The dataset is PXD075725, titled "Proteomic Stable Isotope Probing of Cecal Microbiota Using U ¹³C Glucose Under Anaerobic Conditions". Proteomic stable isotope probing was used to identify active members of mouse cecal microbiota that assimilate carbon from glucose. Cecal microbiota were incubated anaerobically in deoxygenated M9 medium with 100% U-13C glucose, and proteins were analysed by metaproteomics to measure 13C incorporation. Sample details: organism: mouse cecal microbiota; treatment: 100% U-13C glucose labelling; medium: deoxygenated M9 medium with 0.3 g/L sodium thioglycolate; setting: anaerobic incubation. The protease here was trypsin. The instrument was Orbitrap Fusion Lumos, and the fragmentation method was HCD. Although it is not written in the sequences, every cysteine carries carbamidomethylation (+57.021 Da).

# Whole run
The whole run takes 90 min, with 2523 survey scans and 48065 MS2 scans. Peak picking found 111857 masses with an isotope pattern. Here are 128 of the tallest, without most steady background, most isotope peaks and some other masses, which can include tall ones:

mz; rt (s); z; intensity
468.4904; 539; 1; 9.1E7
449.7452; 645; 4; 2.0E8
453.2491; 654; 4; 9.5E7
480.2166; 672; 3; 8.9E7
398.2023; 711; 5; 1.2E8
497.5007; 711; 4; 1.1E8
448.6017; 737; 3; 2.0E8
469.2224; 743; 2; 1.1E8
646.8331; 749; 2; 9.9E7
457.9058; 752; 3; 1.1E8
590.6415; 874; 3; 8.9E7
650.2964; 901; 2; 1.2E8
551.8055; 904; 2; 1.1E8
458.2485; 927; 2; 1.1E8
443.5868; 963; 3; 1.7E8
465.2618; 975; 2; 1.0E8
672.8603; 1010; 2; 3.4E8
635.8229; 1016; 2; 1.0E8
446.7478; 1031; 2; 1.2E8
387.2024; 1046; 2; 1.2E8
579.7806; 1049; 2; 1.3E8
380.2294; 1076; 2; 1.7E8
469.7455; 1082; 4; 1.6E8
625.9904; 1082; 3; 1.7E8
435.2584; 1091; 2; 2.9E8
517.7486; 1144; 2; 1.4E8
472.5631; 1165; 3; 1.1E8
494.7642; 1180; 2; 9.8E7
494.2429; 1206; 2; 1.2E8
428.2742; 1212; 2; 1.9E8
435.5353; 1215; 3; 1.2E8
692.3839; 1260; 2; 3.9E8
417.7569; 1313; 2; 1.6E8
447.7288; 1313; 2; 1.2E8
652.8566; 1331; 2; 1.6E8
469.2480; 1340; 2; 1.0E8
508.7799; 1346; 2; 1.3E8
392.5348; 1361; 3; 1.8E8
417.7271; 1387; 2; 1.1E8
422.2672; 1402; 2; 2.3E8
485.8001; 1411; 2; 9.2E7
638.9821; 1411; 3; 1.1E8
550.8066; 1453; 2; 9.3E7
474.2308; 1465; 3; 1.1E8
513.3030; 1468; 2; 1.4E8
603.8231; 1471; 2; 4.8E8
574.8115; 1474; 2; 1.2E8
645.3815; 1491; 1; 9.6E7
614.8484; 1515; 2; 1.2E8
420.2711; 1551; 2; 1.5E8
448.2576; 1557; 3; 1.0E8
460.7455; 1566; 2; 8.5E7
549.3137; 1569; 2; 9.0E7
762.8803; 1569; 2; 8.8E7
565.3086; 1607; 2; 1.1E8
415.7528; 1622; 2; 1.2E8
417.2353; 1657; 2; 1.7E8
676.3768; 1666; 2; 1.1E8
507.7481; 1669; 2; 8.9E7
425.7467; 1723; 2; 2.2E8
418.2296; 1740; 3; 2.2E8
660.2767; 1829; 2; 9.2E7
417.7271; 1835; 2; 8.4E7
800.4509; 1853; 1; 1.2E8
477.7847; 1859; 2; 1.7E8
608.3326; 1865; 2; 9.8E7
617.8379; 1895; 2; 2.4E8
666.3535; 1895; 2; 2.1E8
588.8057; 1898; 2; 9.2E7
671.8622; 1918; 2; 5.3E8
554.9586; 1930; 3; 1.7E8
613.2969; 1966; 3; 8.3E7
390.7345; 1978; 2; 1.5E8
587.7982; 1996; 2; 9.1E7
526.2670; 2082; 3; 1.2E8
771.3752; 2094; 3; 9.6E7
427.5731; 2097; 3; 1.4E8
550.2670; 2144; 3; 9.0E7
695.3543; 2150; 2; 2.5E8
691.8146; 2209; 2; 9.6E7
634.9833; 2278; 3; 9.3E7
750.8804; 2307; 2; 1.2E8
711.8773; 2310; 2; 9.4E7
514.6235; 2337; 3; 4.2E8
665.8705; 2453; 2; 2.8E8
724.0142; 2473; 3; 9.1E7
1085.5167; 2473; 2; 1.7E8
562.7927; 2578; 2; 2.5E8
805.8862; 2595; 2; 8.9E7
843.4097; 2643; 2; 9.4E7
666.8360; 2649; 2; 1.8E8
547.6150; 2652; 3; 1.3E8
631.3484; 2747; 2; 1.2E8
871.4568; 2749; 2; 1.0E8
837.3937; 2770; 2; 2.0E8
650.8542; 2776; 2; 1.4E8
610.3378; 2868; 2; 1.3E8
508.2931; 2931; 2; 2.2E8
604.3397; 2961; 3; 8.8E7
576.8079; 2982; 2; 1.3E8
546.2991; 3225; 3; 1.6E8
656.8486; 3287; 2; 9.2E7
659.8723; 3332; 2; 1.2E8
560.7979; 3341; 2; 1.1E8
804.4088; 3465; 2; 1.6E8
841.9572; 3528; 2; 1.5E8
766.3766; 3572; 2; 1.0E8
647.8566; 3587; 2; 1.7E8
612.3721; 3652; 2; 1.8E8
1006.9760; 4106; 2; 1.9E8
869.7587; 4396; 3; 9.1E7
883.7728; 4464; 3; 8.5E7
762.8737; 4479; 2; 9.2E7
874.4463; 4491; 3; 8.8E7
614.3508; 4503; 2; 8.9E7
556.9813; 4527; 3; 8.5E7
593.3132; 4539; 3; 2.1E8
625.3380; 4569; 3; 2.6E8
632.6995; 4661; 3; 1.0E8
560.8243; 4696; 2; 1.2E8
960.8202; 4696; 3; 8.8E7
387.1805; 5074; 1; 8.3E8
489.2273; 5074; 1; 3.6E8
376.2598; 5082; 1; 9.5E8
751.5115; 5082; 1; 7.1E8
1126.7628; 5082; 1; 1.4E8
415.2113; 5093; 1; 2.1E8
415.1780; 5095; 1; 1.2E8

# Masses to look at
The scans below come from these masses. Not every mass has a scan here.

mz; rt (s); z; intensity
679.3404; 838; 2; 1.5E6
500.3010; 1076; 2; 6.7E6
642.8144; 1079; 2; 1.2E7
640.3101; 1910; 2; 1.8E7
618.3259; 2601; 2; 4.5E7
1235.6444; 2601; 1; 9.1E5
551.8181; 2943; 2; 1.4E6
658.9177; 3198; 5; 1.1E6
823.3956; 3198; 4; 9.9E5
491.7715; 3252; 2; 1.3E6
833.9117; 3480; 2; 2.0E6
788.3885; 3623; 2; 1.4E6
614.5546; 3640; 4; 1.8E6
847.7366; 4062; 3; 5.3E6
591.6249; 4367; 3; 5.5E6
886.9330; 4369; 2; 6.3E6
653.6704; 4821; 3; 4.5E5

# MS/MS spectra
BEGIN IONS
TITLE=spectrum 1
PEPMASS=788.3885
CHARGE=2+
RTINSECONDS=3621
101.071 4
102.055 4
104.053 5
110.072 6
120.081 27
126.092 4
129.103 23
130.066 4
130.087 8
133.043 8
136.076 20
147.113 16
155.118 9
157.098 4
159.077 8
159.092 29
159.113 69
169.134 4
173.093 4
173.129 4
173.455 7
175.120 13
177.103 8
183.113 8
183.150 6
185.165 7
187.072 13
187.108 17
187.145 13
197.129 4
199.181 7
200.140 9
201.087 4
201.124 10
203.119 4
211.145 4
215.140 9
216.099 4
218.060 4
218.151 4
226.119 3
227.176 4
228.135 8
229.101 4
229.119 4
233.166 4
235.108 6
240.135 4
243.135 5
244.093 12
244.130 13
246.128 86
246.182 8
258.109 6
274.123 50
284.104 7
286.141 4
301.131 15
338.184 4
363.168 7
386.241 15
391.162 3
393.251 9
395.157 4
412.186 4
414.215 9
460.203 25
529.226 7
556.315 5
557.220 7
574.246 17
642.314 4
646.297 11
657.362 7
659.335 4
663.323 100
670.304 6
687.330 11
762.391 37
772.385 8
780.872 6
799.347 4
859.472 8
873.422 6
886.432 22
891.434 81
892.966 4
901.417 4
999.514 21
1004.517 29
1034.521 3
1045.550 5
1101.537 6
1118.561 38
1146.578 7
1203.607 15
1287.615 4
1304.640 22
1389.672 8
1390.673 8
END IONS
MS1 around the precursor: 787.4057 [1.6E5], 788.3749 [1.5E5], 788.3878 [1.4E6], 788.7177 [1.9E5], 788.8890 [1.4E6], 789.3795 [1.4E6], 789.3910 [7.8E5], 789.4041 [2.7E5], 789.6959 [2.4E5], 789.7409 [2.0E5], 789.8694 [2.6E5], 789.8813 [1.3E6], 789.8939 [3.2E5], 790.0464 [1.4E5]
Ranked matches: {"SVGEGFINDTYFVK": 0.99}
Peak identities:
y1 147.11
y2 246.18
y3 393.25
y4 556.32
y5 657.36
y6 772.39
y7 886.43
y8 999.51
y9 1146.58
y10 1203.61
y12 1389.67
b2 187.11
b3 244.13
y1-H2O 129.10
y1-NH3 130.09
b3-H2O 226.12
b5-H2O 412.19
a2 159.11
int. GEG 244.09
int. VGE 286.14
int. GEGF 391.16
E immonium 102.06
F immonium 120.08
Y immonium 136.08
y12 isotope 1390.67
Probable second peptide in the scan: CLWNIEVPNNYR (2+), giving y1 175.12, b2 274.12, y2 338.18, b3 460.20, b4 574.25, y5 663.32, b5 687.33, y6 762.39, y7 891.43, y8 1004.52, y9 1118.56, y10 1304.64

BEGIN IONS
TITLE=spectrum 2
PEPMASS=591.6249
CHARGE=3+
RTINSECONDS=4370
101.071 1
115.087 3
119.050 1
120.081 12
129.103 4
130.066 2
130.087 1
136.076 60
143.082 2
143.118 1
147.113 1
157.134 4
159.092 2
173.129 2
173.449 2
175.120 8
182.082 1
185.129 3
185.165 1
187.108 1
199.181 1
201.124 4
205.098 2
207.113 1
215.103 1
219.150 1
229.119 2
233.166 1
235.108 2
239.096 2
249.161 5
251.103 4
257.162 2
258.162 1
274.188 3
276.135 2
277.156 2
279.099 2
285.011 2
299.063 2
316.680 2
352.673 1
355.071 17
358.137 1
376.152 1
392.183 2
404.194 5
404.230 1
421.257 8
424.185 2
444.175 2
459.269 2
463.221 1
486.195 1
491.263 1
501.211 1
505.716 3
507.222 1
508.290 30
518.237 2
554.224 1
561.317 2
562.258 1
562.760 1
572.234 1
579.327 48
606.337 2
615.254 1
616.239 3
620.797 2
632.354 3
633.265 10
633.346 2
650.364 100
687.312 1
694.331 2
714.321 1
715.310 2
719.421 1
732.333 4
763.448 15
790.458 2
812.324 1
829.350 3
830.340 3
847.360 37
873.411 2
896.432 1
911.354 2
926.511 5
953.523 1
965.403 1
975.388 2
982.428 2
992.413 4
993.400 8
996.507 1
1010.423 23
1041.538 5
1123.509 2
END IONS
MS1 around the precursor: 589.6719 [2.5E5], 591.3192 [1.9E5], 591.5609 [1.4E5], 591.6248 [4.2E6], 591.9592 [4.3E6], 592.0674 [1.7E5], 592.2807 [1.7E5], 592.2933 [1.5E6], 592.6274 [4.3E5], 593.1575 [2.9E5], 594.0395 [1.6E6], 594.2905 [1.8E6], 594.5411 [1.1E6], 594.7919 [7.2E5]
Ranked matches: {"FGAQNDVDYIAASFVR": 0.99}
Peak identities:
y1 175.12
y2 274.19
y3 421.26
y4 508.29
y5 579.33
y6 650.36
y7 763.45
y8 926.51
y9 1041.54
b2 205.10
b3 276.14
b4 404.19
b5 518.24
b6 633.27
b7 732.33
b8 847.36
b9 1010.42
b10 1123.51
y2-NH3 257.16
y3-NH3 404.23
y4-NH3 491.26
y5-H2O 561.32
y6-H2O 632.35
y6-H2O++ 316.68
b5-NH3 501.21
b6-H2O 615.25
b6-NH3 616.24
b7-H2O 714.32
b7-NH3 715.31
b8-H2O 829.35
b8-NH3 830.34
b9-H2O 992.41
b9-NH3 993.40
a9 982.43
int. AA-CO 115.09
int. AA 143.08
int. IA-CO 157.13
int. IA 185.13
int. DV-CO 187.11
int. SF-CO 207.11
int. DV 215.10
int. SF 235.11
int. YI-CO 249.16
int. DY-CO 251.10
int. YI 277.16
int. DY 279.10
int. QND 358.14
int. DYI 392.18
int. NDVD 444.18
int. DYIA 463.22
Q immonium 101.07
F immonium 120.08
Y immonium 136.08

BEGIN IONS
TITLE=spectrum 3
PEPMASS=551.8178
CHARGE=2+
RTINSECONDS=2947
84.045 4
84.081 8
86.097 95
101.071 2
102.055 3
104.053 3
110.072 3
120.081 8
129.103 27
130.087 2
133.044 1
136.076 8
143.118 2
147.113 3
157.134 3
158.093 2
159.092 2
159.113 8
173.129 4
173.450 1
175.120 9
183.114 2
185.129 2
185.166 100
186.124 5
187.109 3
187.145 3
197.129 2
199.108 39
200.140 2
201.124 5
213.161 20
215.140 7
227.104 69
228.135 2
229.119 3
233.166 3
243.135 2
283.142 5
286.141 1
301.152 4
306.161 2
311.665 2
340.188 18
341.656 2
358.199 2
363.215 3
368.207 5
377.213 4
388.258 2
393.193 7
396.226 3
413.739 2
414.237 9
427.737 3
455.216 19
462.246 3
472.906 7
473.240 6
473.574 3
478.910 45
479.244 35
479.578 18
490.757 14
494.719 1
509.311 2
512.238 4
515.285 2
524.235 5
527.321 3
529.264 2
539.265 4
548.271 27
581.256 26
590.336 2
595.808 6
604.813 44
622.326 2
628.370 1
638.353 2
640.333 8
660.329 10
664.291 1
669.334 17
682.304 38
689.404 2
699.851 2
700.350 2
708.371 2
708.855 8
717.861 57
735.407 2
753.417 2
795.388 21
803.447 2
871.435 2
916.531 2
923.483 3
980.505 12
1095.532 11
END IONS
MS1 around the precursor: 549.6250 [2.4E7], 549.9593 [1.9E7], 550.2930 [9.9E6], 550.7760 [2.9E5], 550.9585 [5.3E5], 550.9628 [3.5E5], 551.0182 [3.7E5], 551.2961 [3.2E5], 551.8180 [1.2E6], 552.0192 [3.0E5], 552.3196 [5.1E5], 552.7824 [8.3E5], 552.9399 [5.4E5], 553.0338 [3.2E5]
Ranked matches: {"SVLNVMAAGIK": 0.90}
Peak identities:
y1 147.11
y4 388.26
y6 590.34
y7 689.40
y8 803.45
y9 916.53
b2 187.11
b4 414.24
y1-H2O 129.10
y1-NH3 130.09
b4-H2O 396.23
a2 159.11
K-NH3 immonium 84.08
L/I immonium 86.10
M immonium 104.05

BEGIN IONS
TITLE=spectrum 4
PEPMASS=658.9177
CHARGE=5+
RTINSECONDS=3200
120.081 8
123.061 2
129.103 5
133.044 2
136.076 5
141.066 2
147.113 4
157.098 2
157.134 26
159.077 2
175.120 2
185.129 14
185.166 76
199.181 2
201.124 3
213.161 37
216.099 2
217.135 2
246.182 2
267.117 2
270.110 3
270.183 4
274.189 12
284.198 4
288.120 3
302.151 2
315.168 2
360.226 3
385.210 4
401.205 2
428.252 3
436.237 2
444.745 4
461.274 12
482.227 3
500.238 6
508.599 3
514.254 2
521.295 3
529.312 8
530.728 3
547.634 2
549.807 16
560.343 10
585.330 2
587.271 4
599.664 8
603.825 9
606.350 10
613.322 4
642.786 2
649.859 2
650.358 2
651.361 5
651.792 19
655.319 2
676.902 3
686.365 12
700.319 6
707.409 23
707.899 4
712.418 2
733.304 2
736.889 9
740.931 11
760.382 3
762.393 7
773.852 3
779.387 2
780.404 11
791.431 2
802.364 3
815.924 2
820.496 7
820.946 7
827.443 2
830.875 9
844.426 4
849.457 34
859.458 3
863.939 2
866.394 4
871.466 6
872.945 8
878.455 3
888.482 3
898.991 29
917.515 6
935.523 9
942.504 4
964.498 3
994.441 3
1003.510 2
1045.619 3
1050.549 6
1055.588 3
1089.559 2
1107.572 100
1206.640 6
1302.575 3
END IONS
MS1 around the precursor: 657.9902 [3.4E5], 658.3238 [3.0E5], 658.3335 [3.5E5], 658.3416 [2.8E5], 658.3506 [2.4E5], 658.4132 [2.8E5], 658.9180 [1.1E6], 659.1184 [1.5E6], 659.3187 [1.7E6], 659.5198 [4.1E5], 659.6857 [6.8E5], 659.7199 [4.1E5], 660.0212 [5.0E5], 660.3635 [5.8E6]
Ranked matches: {"NETHNHPTEIEPFGGASTCLGGAIRDPLSGR": 0.99}
Peak identities:
y1 175.12
y5 529.31
y10++ 521.30
y11++ 549.81
y12++ 606.35
y13++ 686.37
y14++ 736.89
y15++ 780.40
y16++ 815.92
y18++ 872.95
b6 733.30
b9++ 530.73
b10++ 587.27
b11 1302.58
b11++ 651.79
b12++ 700.32
b13++ 773.85
b14++ 802.36
b15++ 830.88
b16++ 866.39
y18-H2O++ 863.94
b11-H2O++ 642.79
a2 216.10
prec-H2O^5 655.32
int. PFG 302.15
F immonium 120.08
C(cam) immonium 133.04

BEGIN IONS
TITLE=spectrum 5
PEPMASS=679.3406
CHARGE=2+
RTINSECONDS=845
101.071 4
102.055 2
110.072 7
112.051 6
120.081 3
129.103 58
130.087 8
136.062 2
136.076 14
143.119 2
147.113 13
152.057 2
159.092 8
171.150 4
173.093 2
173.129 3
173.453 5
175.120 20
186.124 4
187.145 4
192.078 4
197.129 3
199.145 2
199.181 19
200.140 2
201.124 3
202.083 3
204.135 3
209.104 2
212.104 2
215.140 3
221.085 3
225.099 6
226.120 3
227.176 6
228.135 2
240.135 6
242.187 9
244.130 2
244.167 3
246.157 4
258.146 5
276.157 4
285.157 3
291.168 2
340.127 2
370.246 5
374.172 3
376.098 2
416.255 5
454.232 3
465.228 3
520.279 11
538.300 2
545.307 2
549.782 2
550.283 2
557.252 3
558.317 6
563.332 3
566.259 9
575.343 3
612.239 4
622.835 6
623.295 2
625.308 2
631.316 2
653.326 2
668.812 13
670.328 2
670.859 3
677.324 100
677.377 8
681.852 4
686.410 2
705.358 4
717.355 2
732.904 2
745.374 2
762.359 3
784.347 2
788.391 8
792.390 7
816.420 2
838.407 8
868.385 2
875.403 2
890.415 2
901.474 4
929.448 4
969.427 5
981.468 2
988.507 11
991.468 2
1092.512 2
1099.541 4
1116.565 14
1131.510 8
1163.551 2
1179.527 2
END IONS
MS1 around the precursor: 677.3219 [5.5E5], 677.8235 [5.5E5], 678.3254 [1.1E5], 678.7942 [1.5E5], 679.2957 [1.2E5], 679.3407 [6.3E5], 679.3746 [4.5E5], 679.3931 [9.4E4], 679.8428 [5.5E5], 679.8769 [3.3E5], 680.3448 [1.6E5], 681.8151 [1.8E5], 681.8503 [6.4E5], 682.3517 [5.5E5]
Ranked matches: {"IISDHSGQPFEK": 0.99}
Peak identities:
y1 147.11
y2 276.16
y4 520.28
y6 705.36
y7 792.39
y8 929.45
y8++ 465.23
y10 1131.51
y10++ 566.26
b2 227.18
b6 653.33
b8 838.41
y1-H2O 129.10
y1-NH3 130.09
y2-H2O 258.15
y5-NH3 631.32
y10-H2O++ 557.25
a2 199.18
int. SDH 340.13
int. PFE 374.17
Q immonium 101.07
E immonium 102.06
H immonium 110.07
F immonium 120.08

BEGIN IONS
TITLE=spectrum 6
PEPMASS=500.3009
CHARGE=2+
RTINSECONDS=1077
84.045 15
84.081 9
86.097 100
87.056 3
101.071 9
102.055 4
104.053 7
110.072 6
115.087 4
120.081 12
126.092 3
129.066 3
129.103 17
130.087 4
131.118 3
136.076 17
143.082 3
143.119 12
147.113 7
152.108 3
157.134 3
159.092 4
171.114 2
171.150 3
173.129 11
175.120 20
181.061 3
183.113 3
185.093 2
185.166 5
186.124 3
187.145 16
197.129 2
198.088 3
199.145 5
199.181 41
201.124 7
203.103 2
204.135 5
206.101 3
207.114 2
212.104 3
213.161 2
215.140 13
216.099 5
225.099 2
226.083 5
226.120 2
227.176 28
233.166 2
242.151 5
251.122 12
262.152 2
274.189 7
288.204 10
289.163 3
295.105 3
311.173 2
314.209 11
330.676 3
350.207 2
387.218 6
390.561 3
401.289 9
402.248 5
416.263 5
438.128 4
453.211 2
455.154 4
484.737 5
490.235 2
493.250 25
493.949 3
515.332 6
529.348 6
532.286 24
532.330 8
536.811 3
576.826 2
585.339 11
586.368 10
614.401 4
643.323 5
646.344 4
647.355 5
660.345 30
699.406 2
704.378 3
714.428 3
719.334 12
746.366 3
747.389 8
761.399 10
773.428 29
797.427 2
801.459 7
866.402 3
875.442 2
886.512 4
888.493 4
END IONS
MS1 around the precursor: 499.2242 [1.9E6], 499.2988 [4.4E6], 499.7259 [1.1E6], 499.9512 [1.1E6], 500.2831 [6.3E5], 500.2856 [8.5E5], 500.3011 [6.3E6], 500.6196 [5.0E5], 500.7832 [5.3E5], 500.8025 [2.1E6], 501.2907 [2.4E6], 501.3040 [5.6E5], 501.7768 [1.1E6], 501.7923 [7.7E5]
Ranked matches: {"ILIQGNVSR": 0.85}
Peak identities:
y1 175.12
y2 262.15
y5 532.29
y6 660.35
y6++ 330.68
y7 773.43
y7++ 387.22
y8 886.51
b2 227.18
y6-NH3 643.32
a2 199.18
Q-NH3 immonium 84.05
L/I immonium 86.10
N immonium 87.06
Q immonium 101.07

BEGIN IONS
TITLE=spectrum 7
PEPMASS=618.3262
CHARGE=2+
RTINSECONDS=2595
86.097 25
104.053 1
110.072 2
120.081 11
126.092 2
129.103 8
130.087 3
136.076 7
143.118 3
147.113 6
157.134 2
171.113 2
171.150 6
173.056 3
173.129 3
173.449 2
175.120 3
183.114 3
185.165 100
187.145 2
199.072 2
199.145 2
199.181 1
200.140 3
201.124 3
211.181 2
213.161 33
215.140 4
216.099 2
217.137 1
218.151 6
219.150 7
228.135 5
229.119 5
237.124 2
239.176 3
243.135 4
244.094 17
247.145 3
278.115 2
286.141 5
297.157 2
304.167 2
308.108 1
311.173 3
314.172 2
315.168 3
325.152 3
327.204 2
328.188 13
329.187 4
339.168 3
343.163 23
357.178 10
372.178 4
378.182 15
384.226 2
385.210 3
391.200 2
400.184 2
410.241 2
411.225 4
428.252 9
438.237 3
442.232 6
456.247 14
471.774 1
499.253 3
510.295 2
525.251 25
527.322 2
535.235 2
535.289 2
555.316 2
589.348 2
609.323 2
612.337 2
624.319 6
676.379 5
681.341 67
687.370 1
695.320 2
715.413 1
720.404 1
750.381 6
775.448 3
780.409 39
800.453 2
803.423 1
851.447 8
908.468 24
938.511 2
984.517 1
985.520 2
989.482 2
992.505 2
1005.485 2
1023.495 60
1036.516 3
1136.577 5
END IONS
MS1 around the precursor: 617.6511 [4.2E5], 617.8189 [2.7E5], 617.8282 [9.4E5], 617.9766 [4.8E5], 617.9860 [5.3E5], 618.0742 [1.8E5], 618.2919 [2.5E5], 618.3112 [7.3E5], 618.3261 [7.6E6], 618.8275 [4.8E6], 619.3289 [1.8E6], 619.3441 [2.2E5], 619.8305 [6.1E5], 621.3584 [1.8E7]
Ranked matches: {"VLDGAVGVFCAK": 0.99}
Peak identities:
y1 147.11
y2 218.15
y3 378.18
y4 525.25
y5 624.32
y6 681.34
y7 780.41
y8 851.45
y9 908.47
y10 1023.50
y11 1136.58
b2 213.16
b3 328.19
b4 385.21
b5 456.25
b6 555.32
b7 612.34
y1-H2O 129.10
y1-NH3 130.09
y2-H2O 200.14
y2-NH3 201.12
y10-H2O 1005.49
b5-H2O 438.24
a2 185.17
a5 428.25
a6 527.32
prec-H2O++ 609.32
int. AV-CO 143.12
int. AV 171.11
int. DG 173.06
int. VF-CO 219.15
int. GAV 228.14
int. LD 229.12
int. DGA 244.09
int. VF 247.15
int. LDG 286.14
int. GVF 304.17
int. FC 308.11
int. AVGV 327.20
int. DGAV 343.16
int. LDGA 357.18
L/I immonium 86.10
F immonium 120.08
Probable second peptide in the scan: VVDLLCPYQK (2+), giving b2 199.15, b3 314.17, y4 535.29, y5 695.32, y8 1036.52

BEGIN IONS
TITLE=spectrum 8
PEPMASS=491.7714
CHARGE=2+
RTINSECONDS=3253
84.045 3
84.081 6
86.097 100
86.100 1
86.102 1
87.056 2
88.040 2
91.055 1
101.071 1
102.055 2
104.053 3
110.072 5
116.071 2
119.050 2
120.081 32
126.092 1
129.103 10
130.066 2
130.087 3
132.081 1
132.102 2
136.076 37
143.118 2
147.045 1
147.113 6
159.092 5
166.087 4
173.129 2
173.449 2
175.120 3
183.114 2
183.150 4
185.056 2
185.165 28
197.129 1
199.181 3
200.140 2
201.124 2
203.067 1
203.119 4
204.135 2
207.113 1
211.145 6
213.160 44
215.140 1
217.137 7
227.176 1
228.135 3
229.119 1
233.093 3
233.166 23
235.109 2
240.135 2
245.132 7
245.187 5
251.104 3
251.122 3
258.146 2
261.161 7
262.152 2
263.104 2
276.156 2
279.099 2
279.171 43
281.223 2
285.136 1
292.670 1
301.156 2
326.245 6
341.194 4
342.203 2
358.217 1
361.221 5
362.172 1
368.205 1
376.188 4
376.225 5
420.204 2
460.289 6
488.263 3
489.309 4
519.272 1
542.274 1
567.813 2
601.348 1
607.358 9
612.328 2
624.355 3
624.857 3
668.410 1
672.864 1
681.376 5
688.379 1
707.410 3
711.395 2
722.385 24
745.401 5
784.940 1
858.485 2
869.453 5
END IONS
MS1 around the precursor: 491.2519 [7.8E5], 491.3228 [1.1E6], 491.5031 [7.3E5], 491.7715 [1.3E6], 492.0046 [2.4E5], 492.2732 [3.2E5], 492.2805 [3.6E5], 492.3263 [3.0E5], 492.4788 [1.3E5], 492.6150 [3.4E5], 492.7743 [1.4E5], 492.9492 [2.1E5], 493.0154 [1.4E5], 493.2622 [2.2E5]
Ranked matches: {"LFDFVVSR": 0.99}
Peak identities:
y1 175.12
y2 262.15
y3 361.22
y4 460.29
y5 607.36
y6 722.39
y7 869.45
b2 261.16
b3 376.19
a2 233.17
int. DFV 362.17
L/I immonium 86.10
D immonium 88.04
F immonium 120.08

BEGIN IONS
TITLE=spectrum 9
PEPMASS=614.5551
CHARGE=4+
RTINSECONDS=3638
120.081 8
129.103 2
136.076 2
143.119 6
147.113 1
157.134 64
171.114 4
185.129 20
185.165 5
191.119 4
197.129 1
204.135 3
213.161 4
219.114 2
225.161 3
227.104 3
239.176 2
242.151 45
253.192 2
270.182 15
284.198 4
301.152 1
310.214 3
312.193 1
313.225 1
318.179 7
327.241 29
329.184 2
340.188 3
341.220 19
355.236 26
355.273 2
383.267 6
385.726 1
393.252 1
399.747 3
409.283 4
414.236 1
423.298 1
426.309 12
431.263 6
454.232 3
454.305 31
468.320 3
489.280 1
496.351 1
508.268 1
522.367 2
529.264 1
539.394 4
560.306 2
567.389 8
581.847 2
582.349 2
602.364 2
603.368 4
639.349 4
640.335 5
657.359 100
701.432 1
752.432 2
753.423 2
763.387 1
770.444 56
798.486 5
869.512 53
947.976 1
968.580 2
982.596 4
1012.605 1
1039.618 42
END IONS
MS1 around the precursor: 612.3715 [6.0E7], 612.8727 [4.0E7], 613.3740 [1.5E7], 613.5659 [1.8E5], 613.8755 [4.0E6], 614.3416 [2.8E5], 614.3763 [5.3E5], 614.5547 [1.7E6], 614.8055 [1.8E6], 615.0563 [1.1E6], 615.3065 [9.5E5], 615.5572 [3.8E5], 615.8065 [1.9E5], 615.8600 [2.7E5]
Ranked matches: {"FANDLEEYGKVEMMPVLEGKR": 0.90}
Peak identities:
y4 489.28
y5 602.36
y6 701.43
y7 798.49
y7++ 399.75
y16++ 947.98
b2 219.11
a2 191.12
F immonium 120.08
Y immonium 136.08

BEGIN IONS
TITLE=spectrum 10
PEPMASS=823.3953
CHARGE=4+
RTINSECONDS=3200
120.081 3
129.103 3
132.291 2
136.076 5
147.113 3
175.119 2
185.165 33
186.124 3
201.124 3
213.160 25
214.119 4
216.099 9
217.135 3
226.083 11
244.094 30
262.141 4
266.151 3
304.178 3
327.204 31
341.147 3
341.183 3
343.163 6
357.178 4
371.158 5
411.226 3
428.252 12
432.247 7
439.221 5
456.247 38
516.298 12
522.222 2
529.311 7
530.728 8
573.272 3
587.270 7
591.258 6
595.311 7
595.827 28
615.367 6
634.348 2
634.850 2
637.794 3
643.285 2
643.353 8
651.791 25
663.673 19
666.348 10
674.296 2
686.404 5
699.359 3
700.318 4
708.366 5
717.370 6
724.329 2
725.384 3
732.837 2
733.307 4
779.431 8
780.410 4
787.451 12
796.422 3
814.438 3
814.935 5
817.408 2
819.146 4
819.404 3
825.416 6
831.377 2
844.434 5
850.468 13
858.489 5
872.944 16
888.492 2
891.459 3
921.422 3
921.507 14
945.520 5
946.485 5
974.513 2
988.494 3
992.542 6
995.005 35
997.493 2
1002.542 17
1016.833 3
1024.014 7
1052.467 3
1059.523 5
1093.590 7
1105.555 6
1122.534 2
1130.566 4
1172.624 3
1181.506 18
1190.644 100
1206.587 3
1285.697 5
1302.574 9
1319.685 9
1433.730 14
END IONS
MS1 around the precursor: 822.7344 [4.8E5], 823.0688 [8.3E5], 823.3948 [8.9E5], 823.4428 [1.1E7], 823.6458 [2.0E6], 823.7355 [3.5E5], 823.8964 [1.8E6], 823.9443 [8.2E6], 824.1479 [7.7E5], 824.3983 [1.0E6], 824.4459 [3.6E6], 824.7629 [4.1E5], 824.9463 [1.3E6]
The same neutral mass as scan 4, at another charge and at about the same time. Shared peaks include that scan's b10++, b11, b11++, b12++, y1, y5, y15++ and y18++.
Ranked matches: {"NETHNHPTEIEPFGGASTCLGGAIRDPLSGR": 0.90}
Peak identities:
y1 175.12
y5 529.31
y15++ 780.41
y17++ 844.43
y18++ 872.94
y19++ 946.49
y20++ 995.01
y20+++ 663.67
y21++ 1059.52
b2 244.09
b6 733.31
b9++ 530.73
b10++ 587.27
b11 1302.57
b11++ 651.79
b12++ 700.32
b26+++ 921.42
b2-H2O 226.08
b11-NH3++ 643.29
a2 216.10
prec-NH3++++ 819.15
F immonium 120.08
prec-NH3++++ isotope 819.40

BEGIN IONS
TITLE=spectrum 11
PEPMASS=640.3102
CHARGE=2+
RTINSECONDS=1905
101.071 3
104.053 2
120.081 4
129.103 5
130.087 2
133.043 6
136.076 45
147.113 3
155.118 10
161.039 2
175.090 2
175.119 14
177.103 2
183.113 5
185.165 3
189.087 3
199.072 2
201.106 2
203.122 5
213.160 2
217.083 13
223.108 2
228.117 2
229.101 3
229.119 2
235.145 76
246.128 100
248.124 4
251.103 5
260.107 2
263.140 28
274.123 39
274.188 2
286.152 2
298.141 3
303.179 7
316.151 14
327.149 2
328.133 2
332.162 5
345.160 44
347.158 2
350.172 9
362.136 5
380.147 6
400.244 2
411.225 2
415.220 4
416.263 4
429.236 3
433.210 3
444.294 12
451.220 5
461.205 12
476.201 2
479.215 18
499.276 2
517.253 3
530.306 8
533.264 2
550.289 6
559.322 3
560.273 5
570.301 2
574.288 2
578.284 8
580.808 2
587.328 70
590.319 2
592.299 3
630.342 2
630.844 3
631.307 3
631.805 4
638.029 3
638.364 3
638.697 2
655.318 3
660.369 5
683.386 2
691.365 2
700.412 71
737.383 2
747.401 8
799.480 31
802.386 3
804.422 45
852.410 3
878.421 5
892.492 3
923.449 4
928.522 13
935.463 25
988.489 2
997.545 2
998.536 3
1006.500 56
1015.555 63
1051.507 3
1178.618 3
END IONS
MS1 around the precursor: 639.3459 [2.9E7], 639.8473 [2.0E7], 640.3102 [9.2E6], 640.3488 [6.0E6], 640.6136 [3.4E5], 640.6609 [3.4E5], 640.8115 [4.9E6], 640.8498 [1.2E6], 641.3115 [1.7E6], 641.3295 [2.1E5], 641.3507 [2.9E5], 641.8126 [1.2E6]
Ranked matches: {"CIAMGSTDGLVR": 0.99}
Peak identities:
y1 175.12
y2 274.19
y4 444.29
y5 559.32
y6 660.37
y7 747.40
y8 804.42
y9 935.46
y10 1006.50
b2 274.12
b3 345.16
b4 476.20
y10-H2O 988.49
b3-H2O 327.15
a1 133.04
a2 246.13
prec-H2O++ 631.31
int. AMG 260.11
M immonium 104.05
prec-H2O++ isotope 631.81
Probable second peptide in the scan: VYSEVIGNIQR (2+), giving b2 263.14, y2 303.18, b3 350.17, y3 416.26, b4 479.22, y4 530.31, b5 578.28, y5 587.33, b6 691.37, y6 700.41, y7 799.48, y8 928.52, y9 1015.56, y10 1178.62

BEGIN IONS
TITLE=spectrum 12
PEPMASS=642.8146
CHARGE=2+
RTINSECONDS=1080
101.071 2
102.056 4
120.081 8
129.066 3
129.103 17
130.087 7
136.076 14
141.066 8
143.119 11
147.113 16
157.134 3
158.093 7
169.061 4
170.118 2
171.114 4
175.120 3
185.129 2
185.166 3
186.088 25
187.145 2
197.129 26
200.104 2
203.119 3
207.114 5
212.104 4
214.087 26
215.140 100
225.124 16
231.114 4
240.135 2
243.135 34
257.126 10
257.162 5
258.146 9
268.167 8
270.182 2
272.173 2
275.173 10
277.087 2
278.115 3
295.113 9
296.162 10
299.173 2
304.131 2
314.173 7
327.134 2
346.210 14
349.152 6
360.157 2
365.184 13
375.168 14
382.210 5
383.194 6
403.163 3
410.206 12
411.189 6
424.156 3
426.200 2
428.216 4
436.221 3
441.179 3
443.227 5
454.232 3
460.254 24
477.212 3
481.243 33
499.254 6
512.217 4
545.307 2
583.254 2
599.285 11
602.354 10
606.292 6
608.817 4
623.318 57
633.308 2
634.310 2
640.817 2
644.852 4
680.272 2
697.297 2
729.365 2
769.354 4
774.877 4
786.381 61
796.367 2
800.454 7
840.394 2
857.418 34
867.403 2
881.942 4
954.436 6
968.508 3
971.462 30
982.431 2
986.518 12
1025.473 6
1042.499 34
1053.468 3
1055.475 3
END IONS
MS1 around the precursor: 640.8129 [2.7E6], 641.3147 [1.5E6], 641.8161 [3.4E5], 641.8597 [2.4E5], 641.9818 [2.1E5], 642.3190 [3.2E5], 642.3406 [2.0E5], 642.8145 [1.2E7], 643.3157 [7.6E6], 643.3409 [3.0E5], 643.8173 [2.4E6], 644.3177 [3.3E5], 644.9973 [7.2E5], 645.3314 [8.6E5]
Ranked matches: {"ELANAYYNAQK": 0.99}
Peak identities:
y1 147.11
y2 275.17
y3 346.21
y4 460.25
y5 623.32
y6 786.38
y7 857.42
y8 971.46
y9 1042.50
b2 243.14
b3 314.17
b4 428.22
b5 499.25
y1-H2O 129.10
y1-NH3 130.09
y2-H2O 257.16
y2-NH3 258.15
y4-NH3 443.23
y5-NH3 606.29
y6-NH3 769.35
y7-NH3 840.39
y8-NH3 954.44
y9-NH3 1025.47
b2-H2O 225.12
b3-H2O 296.16
b4-H2O 410.21
b4-NH3 411.19
b5-H2O 481.24
a1 102.06
a2 215.14
prec-NH3++ 634.31
int. LA-CO 157.13
int. AN-CO 158.09
int. LA 185.13
int. AN 186.09
int. AQ 200.10
int. ANA 257.13
int. YN 278.12
int. LAN 299.17
int. YY 327.13
int. NAY 349.15
int. YYN 441.18
int. YNAQ 477.21
int. NAYY 512.22
Q immonium 101.07
Y immonium 136.08

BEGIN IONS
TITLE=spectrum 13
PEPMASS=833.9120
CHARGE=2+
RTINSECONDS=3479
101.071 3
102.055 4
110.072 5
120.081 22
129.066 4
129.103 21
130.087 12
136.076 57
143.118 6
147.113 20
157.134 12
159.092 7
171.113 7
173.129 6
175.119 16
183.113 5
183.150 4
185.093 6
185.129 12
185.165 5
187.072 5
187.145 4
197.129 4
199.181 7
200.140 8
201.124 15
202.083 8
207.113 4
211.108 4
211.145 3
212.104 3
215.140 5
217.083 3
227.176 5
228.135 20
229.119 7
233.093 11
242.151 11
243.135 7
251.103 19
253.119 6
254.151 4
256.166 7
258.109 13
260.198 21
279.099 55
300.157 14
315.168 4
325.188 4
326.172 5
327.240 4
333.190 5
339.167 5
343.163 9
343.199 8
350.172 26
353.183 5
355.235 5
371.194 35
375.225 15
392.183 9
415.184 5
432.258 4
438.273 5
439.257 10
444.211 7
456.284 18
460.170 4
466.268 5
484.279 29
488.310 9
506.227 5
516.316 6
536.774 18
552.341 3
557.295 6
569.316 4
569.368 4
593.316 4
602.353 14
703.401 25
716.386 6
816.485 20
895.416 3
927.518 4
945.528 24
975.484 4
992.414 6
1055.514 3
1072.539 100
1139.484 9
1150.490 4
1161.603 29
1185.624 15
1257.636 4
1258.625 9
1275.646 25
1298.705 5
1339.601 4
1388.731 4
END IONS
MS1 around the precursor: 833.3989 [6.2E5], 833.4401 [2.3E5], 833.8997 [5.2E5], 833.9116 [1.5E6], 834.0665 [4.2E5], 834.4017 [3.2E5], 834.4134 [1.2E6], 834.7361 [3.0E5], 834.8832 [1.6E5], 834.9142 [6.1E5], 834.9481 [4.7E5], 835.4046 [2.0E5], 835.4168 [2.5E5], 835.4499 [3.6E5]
Ranked matches: {"YDINSEELTNLDIK": 0.99}
Peak identities:
y1 147.11
y2 260.20
y3 375.23
y4 488.31
y5 602.35
y6 703.40
y7 816.49
y8 945.53
y10 1161.60
y11 1275.65
y12 1388.73
b2 279.10
b3 392.18
b4 506.23
y1-H2O 129.10
y1-NH3 130.09
y8-H2O 927.52
y11-H2O 1257.64
y11-NH3 1258.63
a2 251.10
int. INS 315.17
int. DIN 343.16
int. INSE 444.21
int. NSEE 460.17
E immonium 102.06
Y immonium 136.08

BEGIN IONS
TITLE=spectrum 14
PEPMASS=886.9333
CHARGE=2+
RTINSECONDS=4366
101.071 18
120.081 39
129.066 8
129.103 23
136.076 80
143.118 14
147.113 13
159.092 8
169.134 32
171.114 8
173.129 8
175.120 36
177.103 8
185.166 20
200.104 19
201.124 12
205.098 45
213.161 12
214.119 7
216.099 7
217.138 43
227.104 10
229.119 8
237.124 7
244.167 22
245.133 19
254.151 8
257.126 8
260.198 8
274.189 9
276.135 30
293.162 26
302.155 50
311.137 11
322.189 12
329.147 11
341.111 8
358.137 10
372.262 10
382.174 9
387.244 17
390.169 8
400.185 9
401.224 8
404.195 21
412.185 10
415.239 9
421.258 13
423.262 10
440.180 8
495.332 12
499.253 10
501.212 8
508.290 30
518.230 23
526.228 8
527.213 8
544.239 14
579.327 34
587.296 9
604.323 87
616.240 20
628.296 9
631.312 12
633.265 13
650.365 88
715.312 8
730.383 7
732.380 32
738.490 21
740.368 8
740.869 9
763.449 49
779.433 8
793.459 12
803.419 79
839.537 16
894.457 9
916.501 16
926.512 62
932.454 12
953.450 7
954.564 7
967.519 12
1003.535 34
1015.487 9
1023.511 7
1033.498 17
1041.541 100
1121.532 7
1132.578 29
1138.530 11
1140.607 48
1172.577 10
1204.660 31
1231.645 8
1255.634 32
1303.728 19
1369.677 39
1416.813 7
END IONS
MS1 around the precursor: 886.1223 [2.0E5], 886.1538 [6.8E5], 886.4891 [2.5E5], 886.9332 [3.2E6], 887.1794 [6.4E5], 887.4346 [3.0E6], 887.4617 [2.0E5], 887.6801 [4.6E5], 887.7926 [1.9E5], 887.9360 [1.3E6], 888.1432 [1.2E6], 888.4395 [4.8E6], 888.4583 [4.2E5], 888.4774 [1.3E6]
The same neutral mass as scan 2, in a different charge state and at about the same time. Recurring here: that scan's y2, y3, y4, y5, y6, y7, y8 and y9.
Ranked matches: {"FGAQNDVDYIAASFVR": 0.99}
Peak identities:
y1 175.12
y2 274.19
y3 421.26
y4 508.29
y5 579.33
y6 650.37
y7 763.45
y8 926.51
y9 1041.54
y10 1140.61
y11 1255.63
y12 1369.68
b2 205.10
b3 276.14
b4 404.20
b6 633.27
y13-H2O++ 740.37
b5-NH3 501.21
b6-NH3 616.24
b7-NH3 715.31
a2 177.10
int. GA 129.07
int. AQ 200.10
int. GAQ 257.13
int. NDV 329.15
int. QND 358.14
Q immonium 101.07
F immonium 120.08
Y immonium 136.08
y13-H2O++ isotope 740.87

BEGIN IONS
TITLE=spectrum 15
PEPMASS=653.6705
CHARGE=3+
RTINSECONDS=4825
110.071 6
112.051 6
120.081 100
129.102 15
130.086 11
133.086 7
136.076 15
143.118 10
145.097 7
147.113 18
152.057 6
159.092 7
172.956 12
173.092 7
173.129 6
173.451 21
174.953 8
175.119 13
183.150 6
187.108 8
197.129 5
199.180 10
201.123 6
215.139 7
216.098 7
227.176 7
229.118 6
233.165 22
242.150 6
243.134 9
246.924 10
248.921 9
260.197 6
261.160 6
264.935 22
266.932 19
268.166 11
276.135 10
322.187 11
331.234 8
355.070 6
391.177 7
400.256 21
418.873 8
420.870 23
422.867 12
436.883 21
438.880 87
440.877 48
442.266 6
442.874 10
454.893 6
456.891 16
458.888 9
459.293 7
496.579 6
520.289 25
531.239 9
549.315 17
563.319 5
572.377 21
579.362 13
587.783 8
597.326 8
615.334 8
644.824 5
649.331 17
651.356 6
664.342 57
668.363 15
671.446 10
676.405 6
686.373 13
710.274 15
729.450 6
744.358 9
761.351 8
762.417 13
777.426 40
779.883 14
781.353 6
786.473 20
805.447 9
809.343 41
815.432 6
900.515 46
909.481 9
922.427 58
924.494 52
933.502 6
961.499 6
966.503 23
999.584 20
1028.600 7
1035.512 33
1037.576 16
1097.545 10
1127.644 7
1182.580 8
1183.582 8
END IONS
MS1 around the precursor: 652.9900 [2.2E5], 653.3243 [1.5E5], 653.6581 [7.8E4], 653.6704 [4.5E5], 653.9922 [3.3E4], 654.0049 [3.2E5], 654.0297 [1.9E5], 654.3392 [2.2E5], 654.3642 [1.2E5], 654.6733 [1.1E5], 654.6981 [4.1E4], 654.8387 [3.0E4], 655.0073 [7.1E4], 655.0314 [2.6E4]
Ranked matches: {"DVDHQDVLLFIDNIFR": 0.99}
Peak identities:
y1 175.12
y2 322.19
y4 549.32
y5 664.34
y6 777.43
y7 924.49
y8 1037.58
b6 710.27
b7 809.34
b8 922.43
b9 1035.51
b10 1182.58
a2 187.11
a7 781.35
H immonium 110.07
F immonium 120.08
b10 isotope 1183.58

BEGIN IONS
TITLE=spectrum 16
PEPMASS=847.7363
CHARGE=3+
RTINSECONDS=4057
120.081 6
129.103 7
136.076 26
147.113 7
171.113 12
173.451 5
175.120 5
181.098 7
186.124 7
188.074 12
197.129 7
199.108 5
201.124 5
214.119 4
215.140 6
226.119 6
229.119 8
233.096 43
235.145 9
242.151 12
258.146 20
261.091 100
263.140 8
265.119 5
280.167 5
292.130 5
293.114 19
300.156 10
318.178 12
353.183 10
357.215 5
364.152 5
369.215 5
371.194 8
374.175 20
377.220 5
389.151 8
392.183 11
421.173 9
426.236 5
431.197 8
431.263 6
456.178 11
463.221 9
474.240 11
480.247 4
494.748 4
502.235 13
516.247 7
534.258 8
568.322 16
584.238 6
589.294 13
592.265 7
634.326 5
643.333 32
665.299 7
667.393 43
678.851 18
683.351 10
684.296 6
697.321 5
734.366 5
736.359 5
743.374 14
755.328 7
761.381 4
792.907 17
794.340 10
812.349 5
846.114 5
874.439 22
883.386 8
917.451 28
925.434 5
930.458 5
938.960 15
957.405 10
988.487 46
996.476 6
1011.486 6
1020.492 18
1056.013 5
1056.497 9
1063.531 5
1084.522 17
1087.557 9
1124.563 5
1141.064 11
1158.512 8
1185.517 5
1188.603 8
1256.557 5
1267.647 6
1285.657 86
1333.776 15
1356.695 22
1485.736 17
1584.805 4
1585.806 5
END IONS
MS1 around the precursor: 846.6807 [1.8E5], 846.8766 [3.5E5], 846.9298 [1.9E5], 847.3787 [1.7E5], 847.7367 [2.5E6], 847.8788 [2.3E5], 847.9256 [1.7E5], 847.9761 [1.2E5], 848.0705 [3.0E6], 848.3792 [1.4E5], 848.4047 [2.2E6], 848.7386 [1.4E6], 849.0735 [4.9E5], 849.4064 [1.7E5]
Ranked matches: {"MELGAYEYVEAPTVAAYDHLGNK": 0.99}
Peak identities:
y1 147.11
y3 318.18
y4 431.26
y5 568.32
y6 683.35
y8 917.45
y9 988.49
y9++ 494.75
y10 1087.56
y11 1188.60
y12 1285.66
y12++ 643.33
y13 1356.70
y13++ 678.85
y14 1485.74
y14++ 743.37
y15 1584.81
y15++ 792.91
y16++ 874.44
y17++ 938.96
y18++ 1020.49
y19++ 1056.01
y20++ 1084.52
y21++ 1141.06
b2 261.09
b3 374.18
b4 431.20
b5 502.24
b6 665.30
b7 794.34
b8 957.41
b10 1185.52
b11 1256.56
y1-H2O 129.10
y12-H2O 1267.65
y12-H2O++ 634.33
y14-H2O++ 734.37
y18-H2O++ 1011.49
a2 233.10
a5 474.24
int. LG 171.11
int. PT-H2O 181.10
int. PT 199.11
int. TV 201.12
int. VE 229.12
int. YV-CO 235.15
int. LGA 242.15
int. YV 263.14
int. YE-CO 265.12
int. GAY 292.13
int. YE 293.11
int. ELG 300.16
int. AYE 364.15
int. APTV 369.22
int. ELGA 371.19
int. EYV 392.18
int. GAYE 421.17
int. YEY 456.18
int. YVEA 463.22
Y immonium 136.08
y15 isotope 1585.81

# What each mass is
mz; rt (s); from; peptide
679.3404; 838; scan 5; IISDHSGQPFEK
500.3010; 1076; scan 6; ILIQGNVSR
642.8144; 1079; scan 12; ELANAYYNAQK
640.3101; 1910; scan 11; CIAMGSTDGLVR
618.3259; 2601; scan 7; VLDGAVGVFCAK
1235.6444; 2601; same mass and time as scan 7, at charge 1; VLDGAVGVFCAK
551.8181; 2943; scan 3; SVLNVMAAGIK
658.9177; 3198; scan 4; NETHNHPTEIEPFGGASTCLGGAIRDPLSGR
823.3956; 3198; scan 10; NETHNHPTEIEPFGGASTCLGGAIRDPLSGR
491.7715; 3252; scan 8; LFDFVVSR
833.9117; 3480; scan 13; YDINSEELTNLDIK
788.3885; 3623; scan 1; SVGEGFINDTYFVK
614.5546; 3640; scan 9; FANDLEEYGKVEMMPVLEGKR
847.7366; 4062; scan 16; MELGAYEYVEAPTVAAYDHLGNK
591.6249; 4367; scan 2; FGAQNDVDYIAASFVR
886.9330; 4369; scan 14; FGAQNDVDYIAASFVR
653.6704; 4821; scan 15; DVDHQDVLLFIDNIFR